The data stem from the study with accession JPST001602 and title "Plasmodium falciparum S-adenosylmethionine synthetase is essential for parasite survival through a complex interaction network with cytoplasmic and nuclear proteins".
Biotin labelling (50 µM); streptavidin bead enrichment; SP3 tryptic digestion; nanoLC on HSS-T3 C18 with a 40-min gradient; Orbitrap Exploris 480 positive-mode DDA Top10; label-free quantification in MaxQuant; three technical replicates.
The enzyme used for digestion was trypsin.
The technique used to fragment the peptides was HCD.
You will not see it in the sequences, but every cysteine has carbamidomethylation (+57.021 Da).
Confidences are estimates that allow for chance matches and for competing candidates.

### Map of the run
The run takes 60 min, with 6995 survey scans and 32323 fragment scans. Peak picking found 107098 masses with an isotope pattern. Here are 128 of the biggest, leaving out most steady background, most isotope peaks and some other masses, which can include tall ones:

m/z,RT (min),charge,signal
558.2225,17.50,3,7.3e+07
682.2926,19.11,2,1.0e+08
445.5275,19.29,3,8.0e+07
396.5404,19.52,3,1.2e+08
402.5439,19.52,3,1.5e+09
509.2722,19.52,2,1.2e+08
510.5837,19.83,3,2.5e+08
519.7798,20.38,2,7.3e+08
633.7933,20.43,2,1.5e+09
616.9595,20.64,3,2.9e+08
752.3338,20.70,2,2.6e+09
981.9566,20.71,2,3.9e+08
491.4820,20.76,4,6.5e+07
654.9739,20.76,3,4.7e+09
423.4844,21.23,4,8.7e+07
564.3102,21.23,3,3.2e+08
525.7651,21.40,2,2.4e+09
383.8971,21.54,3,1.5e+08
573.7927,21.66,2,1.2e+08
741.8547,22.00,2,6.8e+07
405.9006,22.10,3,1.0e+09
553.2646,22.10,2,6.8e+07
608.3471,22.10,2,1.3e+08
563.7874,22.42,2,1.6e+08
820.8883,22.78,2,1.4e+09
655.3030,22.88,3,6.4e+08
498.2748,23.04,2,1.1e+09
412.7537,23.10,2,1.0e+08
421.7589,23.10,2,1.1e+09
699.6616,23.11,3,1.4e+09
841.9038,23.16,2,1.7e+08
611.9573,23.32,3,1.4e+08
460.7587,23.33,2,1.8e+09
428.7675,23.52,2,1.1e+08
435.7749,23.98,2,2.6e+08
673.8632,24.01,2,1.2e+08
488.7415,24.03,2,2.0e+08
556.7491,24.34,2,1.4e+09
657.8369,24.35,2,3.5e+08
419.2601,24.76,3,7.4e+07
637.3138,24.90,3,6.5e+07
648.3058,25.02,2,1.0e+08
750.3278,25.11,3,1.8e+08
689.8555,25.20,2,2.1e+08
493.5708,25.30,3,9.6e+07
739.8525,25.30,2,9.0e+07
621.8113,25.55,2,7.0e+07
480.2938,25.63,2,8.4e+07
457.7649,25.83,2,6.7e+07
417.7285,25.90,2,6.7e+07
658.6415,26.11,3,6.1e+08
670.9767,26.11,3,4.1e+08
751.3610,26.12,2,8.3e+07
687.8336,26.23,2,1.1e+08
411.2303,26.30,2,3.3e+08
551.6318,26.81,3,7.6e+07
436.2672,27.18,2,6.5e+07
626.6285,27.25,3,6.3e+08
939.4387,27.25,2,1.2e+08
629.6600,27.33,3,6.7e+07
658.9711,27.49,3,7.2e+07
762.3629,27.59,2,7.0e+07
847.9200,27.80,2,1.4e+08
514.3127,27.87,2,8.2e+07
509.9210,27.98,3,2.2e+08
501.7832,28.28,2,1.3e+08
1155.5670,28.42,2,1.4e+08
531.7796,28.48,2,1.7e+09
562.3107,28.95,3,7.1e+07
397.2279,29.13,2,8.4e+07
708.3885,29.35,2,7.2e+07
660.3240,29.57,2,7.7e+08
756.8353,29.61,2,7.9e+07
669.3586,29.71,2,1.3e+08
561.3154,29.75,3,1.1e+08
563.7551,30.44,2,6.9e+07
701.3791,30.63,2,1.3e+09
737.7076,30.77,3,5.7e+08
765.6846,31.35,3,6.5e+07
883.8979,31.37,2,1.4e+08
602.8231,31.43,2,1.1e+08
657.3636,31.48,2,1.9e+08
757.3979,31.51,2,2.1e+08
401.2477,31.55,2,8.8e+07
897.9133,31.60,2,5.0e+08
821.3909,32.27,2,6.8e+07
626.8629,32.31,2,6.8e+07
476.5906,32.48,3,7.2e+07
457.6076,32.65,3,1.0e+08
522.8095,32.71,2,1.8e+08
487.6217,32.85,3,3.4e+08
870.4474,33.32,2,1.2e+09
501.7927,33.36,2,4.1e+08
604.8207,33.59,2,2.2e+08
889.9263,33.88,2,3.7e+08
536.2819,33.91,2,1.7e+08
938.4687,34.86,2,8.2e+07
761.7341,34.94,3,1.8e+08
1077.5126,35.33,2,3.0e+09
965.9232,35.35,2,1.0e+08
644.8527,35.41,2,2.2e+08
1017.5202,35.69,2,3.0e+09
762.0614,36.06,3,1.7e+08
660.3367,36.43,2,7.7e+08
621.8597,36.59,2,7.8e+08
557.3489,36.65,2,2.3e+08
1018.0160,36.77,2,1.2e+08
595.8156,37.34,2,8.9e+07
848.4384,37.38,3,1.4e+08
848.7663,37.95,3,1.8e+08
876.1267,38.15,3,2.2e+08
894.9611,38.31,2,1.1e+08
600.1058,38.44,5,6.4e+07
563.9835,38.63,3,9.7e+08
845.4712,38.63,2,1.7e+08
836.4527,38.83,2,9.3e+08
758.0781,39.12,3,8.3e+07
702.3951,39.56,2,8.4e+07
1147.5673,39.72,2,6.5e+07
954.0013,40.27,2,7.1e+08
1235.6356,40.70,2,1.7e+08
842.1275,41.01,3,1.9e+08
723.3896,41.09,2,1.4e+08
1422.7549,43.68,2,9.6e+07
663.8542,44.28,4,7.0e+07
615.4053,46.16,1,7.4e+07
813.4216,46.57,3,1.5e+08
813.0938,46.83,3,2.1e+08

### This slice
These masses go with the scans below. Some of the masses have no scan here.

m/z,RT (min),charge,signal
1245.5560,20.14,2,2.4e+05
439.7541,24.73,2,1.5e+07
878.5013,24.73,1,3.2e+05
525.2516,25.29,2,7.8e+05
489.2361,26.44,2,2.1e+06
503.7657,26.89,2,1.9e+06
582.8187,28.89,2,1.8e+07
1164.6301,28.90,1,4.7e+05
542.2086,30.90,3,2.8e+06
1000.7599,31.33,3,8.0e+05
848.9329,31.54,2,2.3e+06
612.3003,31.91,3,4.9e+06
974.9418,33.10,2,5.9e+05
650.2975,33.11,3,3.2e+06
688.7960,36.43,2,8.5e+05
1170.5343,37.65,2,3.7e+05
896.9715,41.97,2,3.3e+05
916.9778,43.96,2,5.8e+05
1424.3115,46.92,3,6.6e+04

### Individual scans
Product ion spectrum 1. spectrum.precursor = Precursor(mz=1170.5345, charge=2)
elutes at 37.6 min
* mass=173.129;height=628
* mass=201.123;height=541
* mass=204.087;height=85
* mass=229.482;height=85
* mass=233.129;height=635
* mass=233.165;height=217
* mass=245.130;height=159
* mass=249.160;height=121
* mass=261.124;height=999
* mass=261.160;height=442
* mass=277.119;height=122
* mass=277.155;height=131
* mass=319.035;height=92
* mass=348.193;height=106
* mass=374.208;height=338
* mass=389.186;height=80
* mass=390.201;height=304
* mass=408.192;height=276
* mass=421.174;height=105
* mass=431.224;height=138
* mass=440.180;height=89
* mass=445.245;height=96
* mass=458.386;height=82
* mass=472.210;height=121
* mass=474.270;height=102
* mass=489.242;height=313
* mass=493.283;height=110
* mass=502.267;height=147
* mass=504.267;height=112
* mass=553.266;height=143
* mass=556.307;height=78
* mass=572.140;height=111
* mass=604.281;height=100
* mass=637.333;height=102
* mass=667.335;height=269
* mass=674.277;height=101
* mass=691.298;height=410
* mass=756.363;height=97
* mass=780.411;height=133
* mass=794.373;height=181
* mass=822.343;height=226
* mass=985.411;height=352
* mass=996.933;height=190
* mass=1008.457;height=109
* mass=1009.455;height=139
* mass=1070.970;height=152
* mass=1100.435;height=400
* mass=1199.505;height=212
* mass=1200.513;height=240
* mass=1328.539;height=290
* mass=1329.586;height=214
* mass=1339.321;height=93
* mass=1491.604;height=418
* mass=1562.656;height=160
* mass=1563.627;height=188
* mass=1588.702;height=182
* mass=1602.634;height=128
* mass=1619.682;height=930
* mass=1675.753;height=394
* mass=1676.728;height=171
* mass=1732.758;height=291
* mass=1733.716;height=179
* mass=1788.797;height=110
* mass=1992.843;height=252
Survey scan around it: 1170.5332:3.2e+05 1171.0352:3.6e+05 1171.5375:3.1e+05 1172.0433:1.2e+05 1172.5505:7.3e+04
Peak identities:
* 261.16 = y(2) +NK
* 489.24 = y(4) +NN
* 691.30 = y(6) +SD
* 822.34 = y(7) +M
* 985.41 = y(8) +Y
* 1100.44 = y(9) +D
* 1199.51 = y(10) +V
* 1328.54 = y(11) +E
* 1491.60 = y(12) +Y
* 1562.66 = y(13) +A
* 1619.68 = y(14) +G
* 1732.76 = y(15) +I
* 1992.84 = y(17) +PY
* 996.93 = y(17)++
* 201.12 = b(2) +TV
* 348.19 = b(3) +F
* 445.25 = b(4) +P
* 472.21 = y(4)-NH3
* 674.28 = y(6)-NH3
* 1602.63 = y(14)-NH3
* 173.13 = a(2)
* 233.13 = internal PY-CO
* 245.13 = internal FP
* 249.16 = internal YI-CO
* 261.12 = internal PY
* 277.16 = internal YI
* 374.21 = internal PYI
* 408.19 = internal FPY
* 421.17 = internal GAYE
* 502.27 = internal PYIGA
* 1200.51 = y(10) iso1
Best candidate: TVFPYIGAYEVDYMSDNNNK (near certain)

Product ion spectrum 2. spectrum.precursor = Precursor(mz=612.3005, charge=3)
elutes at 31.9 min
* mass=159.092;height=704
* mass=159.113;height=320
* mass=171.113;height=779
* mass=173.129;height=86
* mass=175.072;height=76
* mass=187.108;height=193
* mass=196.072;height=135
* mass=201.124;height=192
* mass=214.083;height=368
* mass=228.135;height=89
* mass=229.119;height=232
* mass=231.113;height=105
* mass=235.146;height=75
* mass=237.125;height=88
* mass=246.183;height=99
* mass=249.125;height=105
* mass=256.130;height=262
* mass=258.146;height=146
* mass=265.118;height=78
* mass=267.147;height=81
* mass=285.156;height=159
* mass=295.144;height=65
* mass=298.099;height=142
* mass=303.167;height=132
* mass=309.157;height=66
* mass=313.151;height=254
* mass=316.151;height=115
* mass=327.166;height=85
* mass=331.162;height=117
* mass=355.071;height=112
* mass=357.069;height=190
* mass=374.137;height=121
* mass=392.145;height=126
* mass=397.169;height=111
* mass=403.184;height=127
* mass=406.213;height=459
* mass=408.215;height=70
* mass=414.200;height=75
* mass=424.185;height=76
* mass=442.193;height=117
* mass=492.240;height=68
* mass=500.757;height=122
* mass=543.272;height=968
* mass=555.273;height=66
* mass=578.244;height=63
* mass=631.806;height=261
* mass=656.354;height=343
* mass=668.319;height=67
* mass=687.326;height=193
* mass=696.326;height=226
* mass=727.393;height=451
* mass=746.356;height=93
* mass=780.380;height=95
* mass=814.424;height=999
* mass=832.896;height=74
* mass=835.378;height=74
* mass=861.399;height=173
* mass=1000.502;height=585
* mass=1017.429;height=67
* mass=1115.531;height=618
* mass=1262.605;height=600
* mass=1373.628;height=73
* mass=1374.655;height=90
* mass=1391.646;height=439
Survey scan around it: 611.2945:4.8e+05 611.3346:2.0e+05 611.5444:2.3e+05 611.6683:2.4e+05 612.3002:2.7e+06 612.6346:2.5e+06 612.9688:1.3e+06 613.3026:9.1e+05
Peak identities:
* 246.18 = y(2) +VK
* 406.21 = y(3) +C
* 543.27 = y(4) +H
* 656.35 = y(5) +I
* 727.39 = y(6) +A
* 814.42 = y(7) +S
* 1000.50 = y(8) +W
* 500.76 = y(8)++
* 1115.53 = y(9) +D
* 1262.61 = y(10) +F
* 631.81 = y(10)++
* 1391.65 = y(11) +E
* 696.33 = y(11)++
* 832.90 = y(14)++ +SSV
* 861.40 = y(15)++ +G
* 171.11 = b(2) +IG
* 258.15 = b(3) +S
* 835.38 = b(8)
* 492.24 = y(8)-NH3++
* 1373.63 = y(11)-H2O
* 687.33 = y(11)-H2O++
* 780.38 = y(13)-H2O++
* 327.17 = b(4)-H2O
* 555.27 = b(6)-H2O
* 159.11 = internal SV-CO
* 175.07 = internal SS
* 187.11 = internal SV
* 201.12 = internal VE-CO
* 229.12 = internal VE
* 298.10 = internal HC
* 316.15 = internal SVE
* 331.16 = internal GSSV
* 374.14 = internal EFD-H2O
* 392.15 = internal EFD
* 397.17 = internal HCV
* 403.18 = internal SSVE
* 159.09 = immonium W
Best candidate: IGSSVEFDWSAIHCVK (near certain)

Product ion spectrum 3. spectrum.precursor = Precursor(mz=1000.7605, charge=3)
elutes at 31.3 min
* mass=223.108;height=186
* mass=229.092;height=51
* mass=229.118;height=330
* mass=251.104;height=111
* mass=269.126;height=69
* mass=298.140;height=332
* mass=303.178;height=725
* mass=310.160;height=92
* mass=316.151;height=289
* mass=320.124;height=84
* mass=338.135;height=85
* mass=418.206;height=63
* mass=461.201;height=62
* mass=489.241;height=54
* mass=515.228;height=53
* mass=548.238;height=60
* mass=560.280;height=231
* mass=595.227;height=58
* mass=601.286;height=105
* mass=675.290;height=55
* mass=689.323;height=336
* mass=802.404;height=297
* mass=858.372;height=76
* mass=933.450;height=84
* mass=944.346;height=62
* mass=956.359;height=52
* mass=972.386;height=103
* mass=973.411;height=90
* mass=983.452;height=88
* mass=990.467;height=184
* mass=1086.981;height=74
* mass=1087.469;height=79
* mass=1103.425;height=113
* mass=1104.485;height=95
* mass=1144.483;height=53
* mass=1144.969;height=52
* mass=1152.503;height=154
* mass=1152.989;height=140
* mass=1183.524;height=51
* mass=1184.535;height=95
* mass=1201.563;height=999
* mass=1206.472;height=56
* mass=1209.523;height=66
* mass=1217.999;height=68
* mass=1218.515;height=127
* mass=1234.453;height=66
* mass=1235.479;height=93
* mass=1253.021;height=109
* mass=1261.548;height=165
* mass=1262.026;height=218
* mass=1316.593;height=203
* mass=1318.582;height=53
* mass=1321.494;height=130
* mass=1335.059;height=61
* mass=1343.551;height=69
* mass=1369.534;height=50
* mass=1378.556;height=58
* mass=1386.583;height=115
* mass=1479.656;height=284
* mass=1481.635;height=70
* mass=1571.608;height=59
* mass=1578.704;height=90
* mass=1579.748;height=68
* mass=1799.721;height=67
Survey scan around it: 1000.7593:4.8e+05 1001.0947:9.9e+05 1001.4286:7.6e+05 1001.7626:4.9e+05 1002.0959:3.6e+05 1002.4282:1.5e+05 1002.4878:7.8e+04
Peak identities:
* 303.18 = y(2) +QR
* 418.21 = y(3) +D
* 489.24 = y(4) +A
* 560.28 = y(5) +A
* 689.32 = y(6) +E
* 802.40 = y(7) +I
* 933.45 = y(8) +M
* 990.47 = y(9) +G
* 1201.56 = y(11) +PN
* 601.29 = y(11)++
* 1316.59 = y(12) +D
* 1479.66 = y(13) +Y
* 1578.70 = y(14) +V
* 1086.98 = y(19)++
* 1152.50 = y(20)++ +M
* 1218.00 = y(21)++ +M
* 1261.55 = y(22)++ +S
* 1386.58 = y(24)++ +SY
* 229.12 = b(2) +DL
* 316.15 = b(3) +S
* 1799.72 = b(15)
* 1087.47 = y(10)-NH3
* 1184.54 = y(11)-NH3
* 1253.02 = y(22)-NH3++
* 298.14 = b(3)-H2O
* 461.20 = b(4)-H2O
* 548.24 = b(5)-H2O
* 223.11 = internal SY-CO
* 229.09 = internal NN
* 251.10 = internal SY
* 269.13 = internal PNG
* 320.12 = internal SYS-H2O
* 338.14 = internal SYS
* 515.23 = internal DHVY
Best candidate: DLSYSMMNNNDHVYDPNGMIEAADQR (near certain)

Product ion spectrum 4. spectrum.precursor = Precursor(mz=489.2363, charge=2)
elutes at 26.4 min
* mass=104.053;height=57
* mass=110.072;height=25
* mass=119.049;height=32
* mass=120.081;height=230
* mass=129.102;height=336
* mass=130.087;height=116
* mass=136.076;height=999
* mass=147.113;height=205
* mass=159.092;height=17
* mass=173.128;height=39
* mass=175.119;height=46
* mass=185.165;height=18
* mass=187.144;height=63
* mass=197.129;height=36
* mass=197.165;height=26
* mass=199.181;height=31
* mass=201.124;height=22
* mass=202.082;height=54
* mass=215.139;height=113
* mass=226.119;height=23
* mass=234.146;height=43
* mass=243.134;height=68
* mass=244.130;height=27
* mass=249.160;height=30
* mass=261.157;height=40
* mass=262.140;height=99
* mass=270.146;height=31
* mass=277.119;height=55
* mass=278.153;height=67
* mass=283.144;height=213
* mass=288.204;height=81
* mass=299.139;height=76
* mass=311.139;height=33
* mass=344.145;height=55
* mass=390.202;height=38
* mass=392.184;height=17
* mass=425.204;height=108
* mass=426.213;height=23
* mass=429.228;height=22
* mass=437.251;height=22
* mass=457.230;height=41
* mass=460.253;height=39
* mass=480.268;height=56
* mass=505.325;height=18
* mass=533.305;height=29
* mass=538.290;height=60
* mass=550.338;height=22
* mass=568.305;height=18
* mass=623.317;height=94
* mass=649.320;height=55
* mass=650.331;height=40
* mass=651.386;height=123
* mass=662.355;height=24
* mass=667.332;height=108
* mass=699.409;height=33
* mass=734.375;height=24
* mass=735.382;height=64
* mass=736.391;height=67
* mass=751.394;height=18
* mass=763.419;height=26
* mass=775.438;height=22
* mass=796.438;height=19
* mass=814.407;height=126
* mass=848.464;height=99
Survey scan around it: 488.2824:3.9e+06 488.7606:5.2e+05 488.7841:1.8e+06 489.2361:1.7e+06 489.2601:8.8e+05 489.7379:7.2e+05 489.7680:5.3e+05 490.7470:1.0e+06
Peak identities:
* 147.11 = y(1) +K
* 262.14 = y(2) +D
* 425.20 = y(3) +Y
* 538.29 = y(4) +L
* 667.33 = y(5) +E
* 814.41 = y(6) +F
* 311.14 = b(2) +YF
* 129.10 = y(1)-H2O
* 130.09 = y(1)-NH3
* 244.13 = y(2)-H2O
* 649.32 = y(5)-H2O
* 283.14 = a(2)
* 215.14 = internal EL-CO
* 243.13 = internal EL
* 277.12 = internal FE
* 390.20 = internal FEL
* 392.18 = internal LYD
* 120.08 = immonium F
* 136.08 = immonium Y
Best candidate: YFELYDK (near certain)

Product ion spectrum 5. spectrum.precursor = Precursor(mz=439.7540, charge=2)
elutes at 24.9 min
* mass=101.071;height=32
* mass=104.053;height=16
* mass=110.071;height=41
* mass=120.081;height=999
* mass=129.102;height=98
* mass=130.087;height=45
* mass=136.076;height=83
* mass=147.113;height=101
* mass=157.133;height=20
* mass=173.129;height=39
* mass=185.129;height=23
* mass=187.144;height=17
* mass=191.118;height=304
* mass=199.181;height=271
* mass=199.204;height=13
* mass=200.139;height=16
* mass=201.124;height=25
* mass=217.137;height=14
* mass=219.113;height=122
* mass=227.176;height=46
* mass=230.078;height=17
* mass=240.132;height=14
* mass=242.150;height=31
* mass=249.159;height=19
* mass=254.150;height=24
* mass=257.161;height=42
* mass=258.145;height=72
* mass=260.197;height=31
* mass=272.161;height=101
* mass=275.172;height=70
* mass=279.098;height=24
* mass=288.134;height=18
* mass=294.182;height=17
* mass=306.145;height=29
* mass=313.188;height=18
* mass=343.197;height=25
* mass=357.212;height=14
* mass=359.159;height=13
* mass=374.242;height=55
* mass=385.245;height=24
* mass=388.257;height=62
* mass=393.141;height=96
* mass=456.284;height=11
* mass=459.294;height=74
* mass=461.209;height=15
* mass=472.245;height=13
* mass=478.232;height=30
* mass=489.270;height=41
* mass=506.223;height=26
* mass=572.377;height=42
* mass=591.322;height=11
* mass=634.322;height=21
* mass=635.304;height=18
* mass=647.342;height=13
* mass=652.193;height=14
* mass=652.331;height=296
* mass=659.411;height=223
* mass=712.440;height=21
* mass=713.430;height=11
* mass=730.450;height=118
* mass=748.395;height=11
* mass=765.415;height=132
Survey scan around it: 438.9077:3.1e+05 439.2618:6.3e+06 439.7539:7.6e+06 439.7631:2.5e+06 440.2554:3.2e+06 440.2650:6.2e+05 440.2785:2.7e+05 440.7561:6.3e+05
Peak identities:
* 147.11 = y(1) +K
* 260.20 = y(2) +L
* 374.24 = y(3) +N
* 489.27 = y(4) +D
* 652.33 = y(5) +Y
* 765.42 = y(6) +L
* 227.18 = b(2) +LL
* 129.10 = y(1)-H2O
* 130.09 = y(1)-NH3
* 357.21 = y(3)-NH3
* 472.25 = y(4)-NH3
* 634.32 = y(5)-H2O
* 635.30 = y(5)-NH3
* 748.40 = y(6)-NH3
* 199.18 = a(2)
* 393.14 = internal YDN
* 506.22 = internal LYDN
* 136.08 = immonium Y
Best candidate: LLYDNLK (near certain)
Likely co-fragmented peptide: FASLALQK, charge 2, m/z 439.26; its peaks: b(2) 219.11, y(2) 275.17, b(3) 306.15, y(3) 388.26, y(4) 459.29, y(5) 572.38, y(6) 659.41, y(7) 730.45

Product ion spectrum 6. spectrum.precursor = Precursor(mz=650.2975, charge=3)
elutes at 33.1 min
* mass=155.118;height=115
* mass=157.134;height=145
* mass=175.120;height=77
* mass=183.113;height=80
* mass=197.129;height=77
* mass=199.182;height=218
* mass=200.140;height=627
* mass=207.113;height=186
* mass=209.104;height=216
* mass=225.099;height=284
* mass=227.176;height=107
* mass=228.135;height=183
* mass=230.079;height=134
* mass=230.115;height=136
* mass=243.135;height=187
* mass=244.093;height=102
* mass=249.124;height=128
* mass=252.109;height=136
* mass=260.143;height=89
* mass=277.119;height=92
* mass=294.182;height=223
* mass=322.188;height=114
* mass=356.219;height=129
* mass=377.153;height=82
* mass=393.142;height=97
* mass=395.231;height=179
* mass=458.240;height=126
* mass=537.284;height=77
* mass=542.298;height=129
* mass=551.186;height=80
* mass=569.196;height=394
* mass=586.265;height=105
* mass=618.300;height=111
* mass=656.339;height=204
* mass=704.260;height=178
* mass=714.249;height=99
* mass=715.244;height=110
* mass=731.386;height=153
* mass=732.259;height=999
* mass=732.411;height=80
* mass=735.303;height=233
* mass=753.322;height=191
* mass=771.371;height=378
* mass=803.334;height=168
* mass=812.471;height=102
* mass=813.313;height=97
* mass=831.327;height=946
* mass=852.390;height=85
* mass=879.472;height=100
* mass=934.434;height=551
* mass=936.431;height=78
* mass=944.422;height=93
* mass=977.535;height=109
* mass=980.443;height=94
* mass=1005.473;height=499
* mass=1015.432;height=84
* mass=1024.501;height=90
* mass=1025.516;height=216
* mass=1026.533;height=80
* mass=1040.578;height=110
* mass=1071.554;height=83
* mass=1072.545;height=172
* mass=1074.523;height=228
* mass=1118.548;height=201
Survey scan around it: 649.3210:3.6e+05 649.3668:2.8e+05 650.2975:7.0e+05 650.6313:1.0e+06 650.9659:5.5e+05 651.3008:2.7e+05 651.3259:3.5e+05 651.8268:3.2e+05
Peak identities:
* 294.18 = y(2) +FK
* 395.23 = y(3) +T
* 542.30 = y(4) +F
* 656.34 = y(5) +N
* 771.37 = y(6) +D
* 934.43 = y(7) +Y
* 1005.47 = y(8) +A
* 1118.55 = y(9) +L
* 225.10 = b(2) +SH
* 569.20 = b(5) +NDD
* 732.26 = b(6) +Y
* 831.33 = b(7) +V
* 944.42 = b(8) +L
* 551.19 = b(5)-H2O
* 714.25 = b(6)-H2O
* 715.24 = b(6)-NH3
* 813.31 = b(7)-H2O
* 803.33 = a(7)
* 230.08 = internal ND
* 249.12 = internal FT
* 252.11 = internal HN
* 393.14 = internal YDN
Best candidate: SHNDDYVLAYDNFTFK (near certain)

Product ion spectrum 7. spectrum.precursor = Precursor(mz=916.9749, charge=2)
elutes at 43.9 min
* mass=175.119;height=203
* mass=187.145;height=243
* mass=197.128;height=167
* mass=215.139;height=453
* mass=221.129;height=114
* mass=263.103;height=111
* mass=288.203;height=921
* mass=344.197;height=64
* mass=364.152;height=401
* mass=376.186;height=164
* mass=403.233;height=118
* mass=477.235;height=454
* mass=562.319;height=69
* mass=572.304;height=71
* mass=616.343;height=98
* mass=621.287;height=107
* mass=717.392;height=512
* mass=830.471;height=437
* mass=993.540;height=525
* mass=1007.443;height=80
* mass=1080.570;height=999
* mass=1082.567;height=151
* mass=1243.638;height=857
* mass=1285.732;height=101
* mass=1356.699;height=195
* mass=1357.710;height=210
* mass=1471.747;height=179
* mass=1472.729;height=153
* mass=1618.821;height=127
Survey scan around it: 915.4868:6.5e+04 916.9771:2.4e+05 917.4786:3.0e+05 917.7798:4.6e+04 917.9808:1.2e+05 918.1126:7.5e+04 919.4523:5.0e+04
Peak identities:
* 175.12 = y(1) +R
* 288.20 = y(2) +I
* 403.23 = y(3) +D
* 616.34 = y(5) +NV
* 717.39 = y(6) +T
* 830.47 = y(7) +I
* 993.54 = y(8) +Y
* 1080.57 = y(9) +S
* 1243.64 = y(10) +Y
* 1471.75 = y(12) +DL
* 1618.82 = y(13) +F
* 215.14 = b(2) +IT
* 477.24 = b(4) +FD
* 197.13 = b(2)-H2O
* 344.20 = b(3)-H2O
* 572.30 = b(5)-H2O
* 187.15 = a(2)
* 263.10 = internal FD
* 364.15 = internal TFD
* 376.19 = internal FDL
Best candidate: ITFDLYSYITNVDIR (near certain)

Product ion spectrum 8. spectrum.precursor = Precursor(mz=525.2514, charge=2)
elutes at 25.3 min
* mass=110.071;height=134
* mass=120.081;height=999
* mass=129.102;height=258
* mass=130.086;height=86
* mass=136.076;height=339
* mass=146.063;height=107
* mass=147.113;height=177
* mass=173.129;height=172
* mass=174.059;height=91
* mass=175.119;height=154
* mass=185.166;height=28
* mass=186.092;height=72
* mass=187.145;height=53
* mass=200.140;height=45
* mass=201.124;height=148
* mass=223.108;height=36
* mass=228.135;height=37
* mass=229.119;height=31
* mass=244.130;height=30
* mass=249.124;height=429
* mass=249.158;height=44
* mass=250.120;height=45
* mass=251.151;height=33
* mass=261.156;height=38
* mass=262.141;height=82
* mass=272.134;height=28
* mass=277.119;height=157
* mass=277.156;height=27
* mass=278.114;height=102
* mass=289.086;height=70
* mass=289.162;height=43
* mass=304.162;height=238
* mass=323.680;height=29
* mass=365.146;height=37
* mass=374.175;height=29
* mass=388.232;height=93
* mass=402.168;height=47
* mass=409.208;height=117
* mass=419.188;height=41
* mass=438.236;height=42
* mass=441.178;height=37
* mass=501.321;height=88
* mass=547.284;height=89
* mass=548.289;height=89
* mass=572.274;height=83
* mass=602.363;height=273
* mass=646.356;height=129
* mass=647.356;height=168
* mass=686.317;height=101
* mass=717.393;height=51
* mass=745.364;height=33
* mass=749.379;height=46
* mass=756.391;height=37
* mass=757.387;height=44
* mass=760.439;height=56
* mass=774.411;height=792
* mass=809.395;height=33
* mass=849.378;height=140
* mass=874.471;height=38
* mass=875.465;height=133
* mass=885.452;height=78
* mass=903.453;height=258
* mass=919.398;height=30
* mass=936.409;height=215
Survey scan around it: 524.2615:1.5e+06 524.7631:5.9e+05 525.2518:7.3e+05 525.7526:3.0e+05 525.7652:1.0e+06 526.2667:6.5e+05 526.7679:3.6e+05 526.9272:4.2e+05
Peak identities:
* 147.11 = y(1) +K
* 262.14 = y(2) +D
* 409.21 = y(3) +F
* 572.27 = y(4) +Y
* 686.32 = y(5) +N
* 849.38 = y(6) +Y
* 936.41 = y(7) +S
* 201.12 = b(2) +LS
* 129.10 = y(1)-H2O
* 130.09 = y(1)-NH3
* 244.13 = y(2)-H2O
* 173.13 = a(2)
* 365.15 = internal SYN
* 441.18 = internal YNY
* 120.08 = immonium F
* 136.08 = immonium Y
Best candidate: LSYNYFDK (near certain)
Likely co-fragmented peptide: FEGDTLVNR, charge 2, m/z 525.77; its peaks: y(1) 175.12, b(2) 277.12, y(2) 289.16, y(3) 388.23, y(5) 602.36, y(6) 717.39, y(7) 774.41, y(8) 903.45

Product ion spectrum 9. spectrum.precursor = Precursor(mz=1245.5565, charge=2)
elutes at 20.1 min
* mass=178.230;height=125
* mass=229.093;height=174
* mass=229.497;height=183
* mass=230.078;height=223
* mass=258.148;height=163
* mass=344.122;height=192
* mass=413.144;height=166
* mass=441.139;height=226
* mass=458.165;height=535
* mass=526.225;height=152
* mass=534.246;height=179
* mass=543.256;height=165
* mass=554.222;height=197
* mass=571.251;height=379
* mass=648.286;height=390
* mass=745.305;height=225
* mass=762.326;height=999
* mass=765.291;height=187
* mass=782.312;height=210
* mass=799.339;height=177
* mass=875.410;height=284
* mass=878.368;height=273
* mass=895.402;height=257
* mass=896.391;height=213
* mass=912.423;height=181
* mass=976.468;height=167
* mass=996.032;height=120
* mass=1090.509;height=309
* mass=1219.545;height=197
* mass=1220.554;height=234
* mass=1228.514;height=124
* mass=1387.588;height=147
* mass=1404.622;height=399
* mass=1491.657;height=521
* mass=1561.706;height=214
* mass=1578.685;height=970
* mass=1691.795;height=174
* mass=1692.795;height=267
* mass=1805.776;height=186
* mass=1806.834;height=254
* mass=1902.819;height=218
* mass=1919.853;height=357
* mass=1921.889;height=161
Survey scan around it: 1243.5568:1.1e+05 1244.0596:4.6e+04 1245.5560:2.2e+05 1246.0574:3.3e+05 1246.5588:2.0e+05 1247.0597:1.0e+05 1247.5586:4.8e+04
Peak identities:
* 534.25 = y(4)
* 648.29 = y(5) +N
* 762.33 = y(6) +N
* 875.41 = y(7) +I
* 976.47 = y(8) +T
* 1090.51 = y(9) +N
* 1219.55 = y(10) +E
* 1404.62 = y(12) +GQ
* 1491.66 = y(13) +S
* 1578.69 = y(14) +S
* 1691.80 = y(15) +L
* 1919.85 = y(17) +NN
* 230.08 = b(2) +ND
* 344.12 = b(3) +N
* 458.17 = b(4) +N
* 571.25 = b(5) +I
* 799.34 = b(7) +NN
* 912.42 = b(8) +L
* 258.15 = y(2)-H2O
* 745.31 = y(6)-NH3
* 1387.59 = y(12)-NH3
* 1902.82 = y(17)-NH3
* 441.14 = b(4)-NH3
* 554.22 = b(5)-NH3
* 782.31 = b(7)-NH3
* 895.40 = b(8)-NH3
* 543.26 = a(5)
* 229.09 = internal NN
* 1220.55 = y(10) iso1
* 1692.80 = y(15) iso1
Best candidate: NDNNINNLSSGQENTINNEEEK (near certain)

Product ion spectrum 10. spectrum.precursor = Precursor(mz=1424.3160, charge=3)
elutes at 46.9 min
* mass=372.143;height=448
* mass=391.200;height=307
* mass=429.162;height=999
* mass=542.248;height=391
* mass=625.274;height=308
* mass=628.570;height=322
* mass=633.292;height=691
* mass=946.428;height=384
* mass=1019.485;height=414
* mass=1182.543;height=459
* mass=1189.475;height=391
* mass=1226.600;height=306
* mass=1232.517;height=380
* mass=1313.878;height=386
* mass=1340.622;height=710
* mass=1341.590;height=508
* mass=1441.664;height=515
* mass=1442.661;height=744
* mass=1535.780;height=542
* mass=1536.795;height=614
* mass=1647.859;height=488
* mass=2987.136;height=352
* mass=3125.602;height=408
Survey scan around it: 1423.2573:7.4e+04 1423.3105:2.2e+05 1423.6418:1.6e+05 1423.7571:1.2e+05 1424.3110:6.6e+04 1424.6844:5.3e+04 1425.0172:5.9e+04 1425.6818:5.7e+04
Peak identities: nothing assigned
Best candidate: no reliable match

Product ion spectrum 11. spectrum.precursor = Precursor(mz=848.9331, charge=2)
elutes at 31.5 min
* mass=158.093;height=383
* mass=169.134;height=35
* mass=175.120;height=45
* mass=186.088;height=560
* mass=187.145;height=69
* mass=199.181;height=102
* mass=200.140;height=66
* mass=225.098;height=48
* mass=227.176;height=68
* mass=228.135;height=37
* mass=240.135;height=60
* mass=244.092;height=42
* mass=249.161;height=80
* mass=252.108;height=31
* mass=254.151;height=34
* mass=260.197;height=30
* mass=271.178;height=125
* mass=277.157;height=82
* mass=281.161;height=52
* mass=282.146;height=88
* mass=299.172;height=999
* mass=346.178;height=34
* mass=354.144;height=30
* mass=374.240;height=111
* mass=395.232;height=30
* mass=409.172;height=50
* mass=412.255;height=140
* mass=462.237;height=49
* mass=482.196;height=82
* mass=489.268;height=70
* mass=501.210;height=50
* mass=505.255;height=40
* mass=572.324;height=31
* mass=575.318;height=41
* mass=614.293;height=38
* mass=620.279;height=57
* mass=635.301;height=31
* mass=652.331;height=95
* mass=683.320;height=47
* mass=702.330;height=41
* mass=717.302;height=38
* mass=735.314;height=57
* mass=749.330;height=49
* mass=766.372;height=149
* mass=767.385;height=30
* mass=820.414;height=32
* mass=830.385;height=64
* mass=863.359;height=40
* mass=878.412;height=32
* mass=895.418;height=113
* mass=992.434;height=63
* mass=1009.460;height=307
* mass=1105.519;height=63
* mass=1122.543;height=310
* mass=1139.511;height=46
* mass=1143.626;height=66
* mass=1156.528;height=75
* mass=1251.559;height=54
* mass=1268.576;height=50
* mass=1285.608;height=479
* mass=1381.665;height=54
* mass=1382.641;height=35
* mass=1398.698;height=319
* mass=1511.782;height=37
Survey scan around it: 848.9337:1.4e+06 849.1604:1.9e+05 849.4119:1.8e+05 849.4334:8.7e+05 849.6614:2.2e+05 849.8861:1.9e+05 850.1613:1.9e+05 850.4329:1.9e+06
Peak identities:
* 260.20 = y(2) +LK
* 374.24 = y(3) +N
* 489.27 = y(4) +D
* 652.33 = y(5) +Y
* 766.37 = y(6) +N
* 895.42 = y(7) +E
* 1009.46 = y(8) +N
* 1122.54 = y(9) +L
* 1285.61 = y(10) +Y
* 1398.70 = y(11) +I
* 1511.78 = y(12) +I
* 186.09 = b(2) +NA
* 299.17 = b(3) +I
* 412.26 = b(4) +I
* 575.32 = b(5) +Y
* 635.30 = y(5)-NH3
* 992.43 = y(8)-NH3
* 1105.52 = y(9)-NH3
* 1268.58 = y(10)-NH3
* 1381.67 = y(11)-NH3
* 281.16 = b(3)-H2O
* 282.15 = b(3)-NH3
* 395.23 = b(4)-NH3
* 158.09 = a(2)
* 271.18 = a(3)
* 199.18 = internal II-CO
* 200.14 = internal LN-CO
* 227.18 = internal II
* 228.14 = internal LN
* 244.09 = internal NE
* 249.16 = internal IY-CO
* 277.16 = internal IY
Best candidate: NAIIYLNENYDNLK (near certain)

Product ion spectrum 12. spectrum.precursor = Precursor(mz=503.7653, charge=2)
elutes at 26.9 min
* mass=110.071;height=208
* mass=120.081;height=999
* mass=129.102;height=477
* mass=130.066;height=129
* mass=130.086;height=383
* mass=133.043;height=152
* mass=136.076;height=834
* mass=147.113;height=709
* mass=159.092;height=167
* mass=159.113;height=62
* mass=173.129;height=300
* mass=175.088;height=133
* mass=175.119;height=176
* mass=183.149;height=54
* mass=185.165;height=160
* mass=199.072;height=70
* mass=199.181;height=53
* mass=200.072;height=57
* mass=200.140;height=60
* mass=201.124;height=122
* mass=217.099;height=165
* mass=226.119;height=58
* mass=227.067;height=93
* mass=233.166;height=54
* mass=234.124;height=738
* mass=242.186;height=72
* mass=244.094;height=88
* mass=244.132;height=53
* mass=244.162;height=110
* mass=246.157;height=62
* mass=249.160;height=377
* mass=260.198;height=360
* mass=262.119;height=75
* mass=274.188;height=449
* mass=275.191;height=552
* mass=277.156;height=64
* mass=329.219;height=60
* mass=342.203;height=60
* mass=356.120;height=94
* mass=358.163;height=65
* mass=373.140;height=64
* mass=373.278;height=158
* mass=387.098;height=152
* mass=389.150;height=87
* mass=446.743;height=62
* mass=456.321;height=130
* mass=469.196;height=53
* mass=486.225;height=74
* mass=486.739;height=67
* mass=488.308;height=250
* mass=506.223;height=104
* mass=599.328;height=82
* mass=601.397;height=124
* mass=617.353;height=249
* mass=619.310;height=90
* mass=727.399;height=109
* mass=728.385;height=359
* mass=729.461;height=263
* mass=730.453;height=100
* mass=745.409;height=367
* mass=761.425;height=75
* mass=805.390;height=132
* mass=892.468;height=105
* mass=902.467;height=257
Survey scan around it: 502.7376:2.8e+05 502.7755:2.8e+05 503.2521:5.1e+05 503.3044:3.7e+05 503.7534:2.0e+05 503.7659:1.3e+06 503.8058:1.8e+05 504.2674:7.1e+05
Peak identities:
* 147.11 = y(1) +K
* 260.20 = y(2) +L
* 373.28 = y(3) +L
* 488.31 = y(4) +D
* 617.35 = y(5) +E
* 745.41 = y(6) +Q
* 446.74 = y(7)++ +F
* 262.12 = b(2) +NF
* 129.10 = y(1)-H2O
* 130.09 = y(1)-NH3
* 242.19 = y(2)-H2O
* 727.40 = y(6)-H2O
* 728.39 = y(6)-NH3
* 234.12 = a(2)
* 342.20 = internal DLL
* 358.16 = internal EDL
* 120.08 = immonium F
Best candidate: NFQEDLLK (near certain)

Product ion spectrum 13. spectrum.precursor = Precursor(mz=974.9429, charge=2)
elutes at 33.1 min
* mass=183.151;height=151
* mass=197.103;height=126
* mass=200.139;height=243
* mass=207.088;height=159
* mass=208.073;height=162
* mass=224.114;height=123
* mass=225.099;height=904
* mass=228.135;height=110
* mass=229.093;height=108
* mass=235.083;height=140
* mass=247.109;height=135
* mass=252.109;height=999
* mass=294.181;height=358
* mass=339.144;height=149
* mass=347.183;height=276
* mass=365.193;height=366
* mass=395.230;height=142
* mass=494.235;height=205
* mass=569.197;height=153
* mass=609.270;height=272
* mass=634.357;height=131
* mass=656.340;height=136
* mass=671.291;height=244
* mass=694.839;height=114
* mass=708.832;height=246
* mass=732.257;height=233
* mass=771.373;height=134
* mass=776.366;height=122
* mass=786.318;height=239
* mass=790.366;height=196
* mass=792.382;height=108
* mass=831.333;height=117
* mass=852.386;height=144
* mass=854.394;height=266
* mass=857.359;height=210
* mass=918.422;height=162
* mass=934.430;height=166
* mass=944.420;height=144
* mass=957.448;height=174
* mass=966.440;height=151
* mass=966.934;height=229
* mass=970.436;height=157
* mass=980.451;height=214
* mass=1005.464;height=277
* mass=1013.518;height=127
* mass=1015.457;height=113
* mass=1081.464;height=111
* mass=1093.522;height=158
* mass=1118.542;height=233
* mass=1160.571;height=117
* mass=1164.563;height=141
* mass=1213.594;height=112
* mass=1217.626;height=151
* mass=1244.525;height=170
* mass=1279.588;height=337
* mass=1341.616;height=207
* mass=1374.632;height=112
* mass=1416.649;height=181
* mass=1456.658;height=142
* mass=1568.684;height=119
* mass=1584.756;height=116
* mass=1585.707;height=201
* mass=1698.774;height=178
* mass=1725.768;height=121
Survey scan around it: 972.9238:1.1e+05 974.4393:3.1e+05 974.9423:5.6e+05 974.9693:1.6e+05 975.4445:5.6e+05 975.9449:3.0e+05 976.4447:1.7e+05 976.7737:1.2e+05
The same neutral mass as scan 6, at another charge and at about the same time. The peaks in common include scan 6's b(8), y(2), y(3), y(5), y(6), y(7), y(8) and y(9).
Peak identities:
* 294.18 = y(2) +FK
* 395.23 = y(3) +T
* 656.34 = y(5) +NF
* 771.37 = y(6) +D
* 934.43 = y(7) +Y
* 1005.46 = y(8) +A
* 1118.54 = y(9) +L
* 1217.63 = y(10) +V
* 225.10 = b(2) +SH
* 339.14 = b(3) +N
* 569.20 = b(5) +DD
* 732.26 = b(6) +Y
* 831.33 = b(7) +V
* 944.42 = b(8) +L
* 1015.46 = b(9) +A
* 494.24 = y(8)-H2O++
* 854.39 = y(14)-NH3++
* 207.09 = b(2)-H2O
* 197.10 = a(2)
* 966.44 = precursor-NH3++
* 966.93 = precursor-NH3++ iso1
Best candidate: SHNDDYVLAYDNFTFK (near certain)

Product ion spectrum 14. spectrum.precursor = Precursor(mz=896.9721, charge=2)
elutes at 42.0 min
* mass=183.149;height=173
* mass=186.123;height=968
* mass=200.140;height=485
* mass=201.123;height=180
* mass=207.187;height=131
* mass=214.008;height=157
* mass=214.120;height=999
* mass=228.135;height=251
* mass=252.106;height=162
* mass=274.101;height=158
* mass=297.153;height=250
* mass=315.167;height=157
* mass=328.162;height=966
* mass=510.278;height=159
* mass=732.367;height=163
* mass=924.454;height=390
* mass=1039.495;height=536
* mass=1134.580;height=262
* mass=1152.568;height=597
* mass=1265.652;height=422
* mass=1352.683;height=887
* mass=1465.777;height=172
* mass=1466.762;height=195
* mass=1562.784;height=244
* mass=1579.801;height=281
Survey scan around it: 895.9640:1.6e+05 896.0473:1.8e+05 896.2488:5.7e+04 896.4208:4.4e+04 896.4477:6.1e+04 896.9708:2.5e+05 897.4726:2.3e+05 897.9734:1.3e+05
Peak identities:
* 924.45 = y(7)
* 1039.50 = y(8) +D
* 1152.57 = y(9) +L
* 1265.65 = y(10) +L
* 1352.68 = y(11) +S
* 1465.78 = y(12) +I
* 1579.80 = y(13) +N
* 214.12 = b(2) +NV
* 328.16 = b(3) +N
* 1134.58 = y(9)-H2O
* 1562.78 = y(13)-NH3
* 186.12 = a(2)
* 200.14 = internal NI-CO
* 201.12 = internal IS
* 228.14 = internal NI
* 297.15 = internal NIS-H2O
* 315.17 = internal NIS
Best candidate: NVNISLLDCLNNYIK (near certain)

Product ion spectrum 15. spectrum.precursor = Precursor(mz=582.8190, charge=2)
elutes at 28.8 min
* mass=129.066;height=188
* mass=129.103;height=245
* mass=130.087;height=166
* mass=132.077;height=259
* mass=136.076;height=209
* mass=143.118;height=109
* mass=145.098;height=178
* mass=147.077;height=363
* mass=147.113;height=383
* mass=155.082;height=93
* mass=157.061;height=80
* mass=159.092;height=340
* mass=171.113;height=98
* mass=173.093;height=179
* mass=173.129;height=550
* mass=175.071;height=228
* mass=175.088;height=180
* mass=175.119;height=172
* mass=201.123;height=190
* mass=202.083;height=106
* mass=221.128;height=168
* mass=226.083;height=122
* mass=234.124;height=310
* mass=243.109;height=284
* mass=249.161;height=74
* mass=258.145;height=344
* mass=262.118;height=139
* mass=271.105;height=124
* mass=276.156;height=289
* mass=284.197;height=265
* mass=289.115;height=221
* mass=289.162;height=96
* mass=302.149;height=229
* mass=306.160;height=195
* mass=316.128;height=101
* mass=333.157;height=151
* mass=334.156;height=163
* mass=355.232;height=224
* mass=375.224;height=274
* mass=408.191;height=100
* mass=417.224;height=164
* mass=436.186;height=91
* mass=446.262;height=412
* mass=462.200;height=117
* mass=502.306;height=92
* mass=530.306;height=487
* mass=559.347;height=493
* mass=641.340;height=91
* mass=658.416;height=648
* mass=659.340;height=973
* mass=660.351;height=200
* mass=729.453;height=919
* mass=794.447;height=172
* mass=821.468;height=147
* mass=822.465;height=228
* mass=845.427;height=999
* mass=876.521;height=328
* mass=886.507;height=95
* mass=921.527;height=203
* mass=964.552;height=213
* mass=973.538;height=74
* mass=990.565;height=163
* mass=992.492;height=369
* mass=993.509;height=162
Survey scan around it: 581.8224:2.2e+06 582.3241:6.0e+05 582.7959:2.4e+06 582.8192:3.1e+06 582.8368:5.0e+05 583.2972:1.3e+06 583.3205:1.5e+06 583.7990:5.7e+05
Peak identities:
* 147.11 = y(1) +K
* 276.16 = y(2) +E
* 375.22 = y(3) +V
* 446.26 = y(4) +A
* 559.35 = y(5) +L
* 658.42 = y(6) +V
* 729.45 = y(7) +A
* 876.52 = y(8) +F
* 990.57 = y(9) +N
* 175.07 = b(2) +SS
* 289.12 = b(3) +N
* 436.19 = b(4) +F
* 129.10 = y(1)-H2O
* 130.09 = y(1)-NH3
* 258.15 = y(2)-H2O
* 973.54 = y(9)-NH3
* 157.06 = b(2)-H2O
* 271.11 = b(3)-H2O
* 147.08 = a(2)
* 408.19 = a(4)
* 284.20 = internal AVL
* 333.16 = internal NFA
* 355.23 = internal AVLA
Best candidate: SSNFAVLAVEK (near certain)

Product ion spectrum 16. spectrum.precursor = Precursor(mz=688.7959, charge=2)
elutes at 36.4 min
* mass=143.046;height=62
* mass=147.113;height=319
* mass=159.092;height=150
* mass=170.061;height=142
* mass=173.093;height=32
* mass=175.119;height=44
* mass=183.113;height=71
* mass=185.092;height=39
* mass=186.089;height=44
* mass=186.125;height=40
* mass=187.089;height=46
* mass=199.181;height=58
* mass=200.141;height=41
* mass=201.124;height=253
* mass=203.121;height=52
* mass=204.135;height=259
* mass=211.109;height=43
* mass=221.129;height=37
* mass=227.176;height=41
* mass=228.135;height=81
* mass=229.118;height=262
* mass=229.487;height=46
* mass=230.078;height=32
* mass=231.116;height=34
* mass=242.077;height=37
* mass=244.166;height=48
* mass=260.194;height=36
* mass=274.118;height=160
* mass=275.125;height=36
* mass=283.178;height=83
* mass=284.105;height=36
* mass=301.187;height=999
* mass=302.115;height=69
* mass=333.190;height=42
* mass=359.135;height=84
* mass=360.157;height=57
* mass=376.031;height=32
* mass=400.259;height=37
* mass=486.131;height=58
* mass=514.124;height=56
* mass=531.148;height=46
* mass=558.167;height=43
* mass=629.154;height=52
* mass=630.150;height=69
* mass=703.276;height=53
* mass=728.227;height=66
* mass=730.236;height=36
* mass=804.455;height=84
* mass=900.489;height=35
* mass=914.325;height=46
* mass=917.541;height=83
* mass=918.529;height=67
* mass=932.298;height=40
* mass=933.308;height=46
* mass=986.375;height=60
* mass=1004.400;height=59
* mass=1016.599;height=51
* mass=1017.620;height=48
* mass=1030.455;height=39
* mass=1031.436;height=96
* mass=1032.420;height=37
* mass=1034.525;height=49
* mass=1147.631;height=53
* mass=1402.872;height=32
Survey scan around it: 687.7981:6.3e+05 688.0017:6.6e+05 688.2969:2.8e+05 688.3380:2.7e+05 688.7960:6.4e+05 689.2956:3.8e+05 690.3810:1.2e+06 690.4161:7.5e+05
Peak identities: nothing assigned
Best candidate: unknown

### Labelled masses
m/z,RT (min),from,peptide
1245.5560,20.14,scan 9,NDNNINNLSSGQENTINNEEEK
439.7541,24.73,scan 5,LLYDNLK
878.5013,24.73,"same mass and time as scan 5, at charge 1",LLYDNLK
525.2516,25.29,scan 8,LSYNYFDK
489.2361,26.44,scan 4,YFELYDK
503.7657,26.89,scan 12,NFQEDLLK
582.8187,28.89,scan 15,SSNFAVLAVEK
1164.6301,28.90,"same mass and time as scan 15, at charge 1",SSNFAVLAVEK
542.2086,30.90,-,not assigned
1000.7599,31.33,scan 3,DLSYSMMNNNDHVYDPNGMIEAADQR
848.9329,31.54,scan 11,NAIIYLNENYDNLK
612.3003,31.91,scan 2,IGSSVEFDWSAIHCVK
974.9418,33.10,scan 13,SHNDDYVLAYDNFTFK
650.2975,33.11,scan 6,SHNDDYVLAYDNFTFK
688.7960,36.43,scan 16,not assigned
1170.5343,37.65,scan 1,TVFPYIGAYEVDYMSDNNNK
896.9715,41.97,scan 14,NVNISLLDCLNNYIK
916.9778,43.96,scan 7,ITFDLYSYITNVDIR
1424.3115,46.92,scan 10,not assigned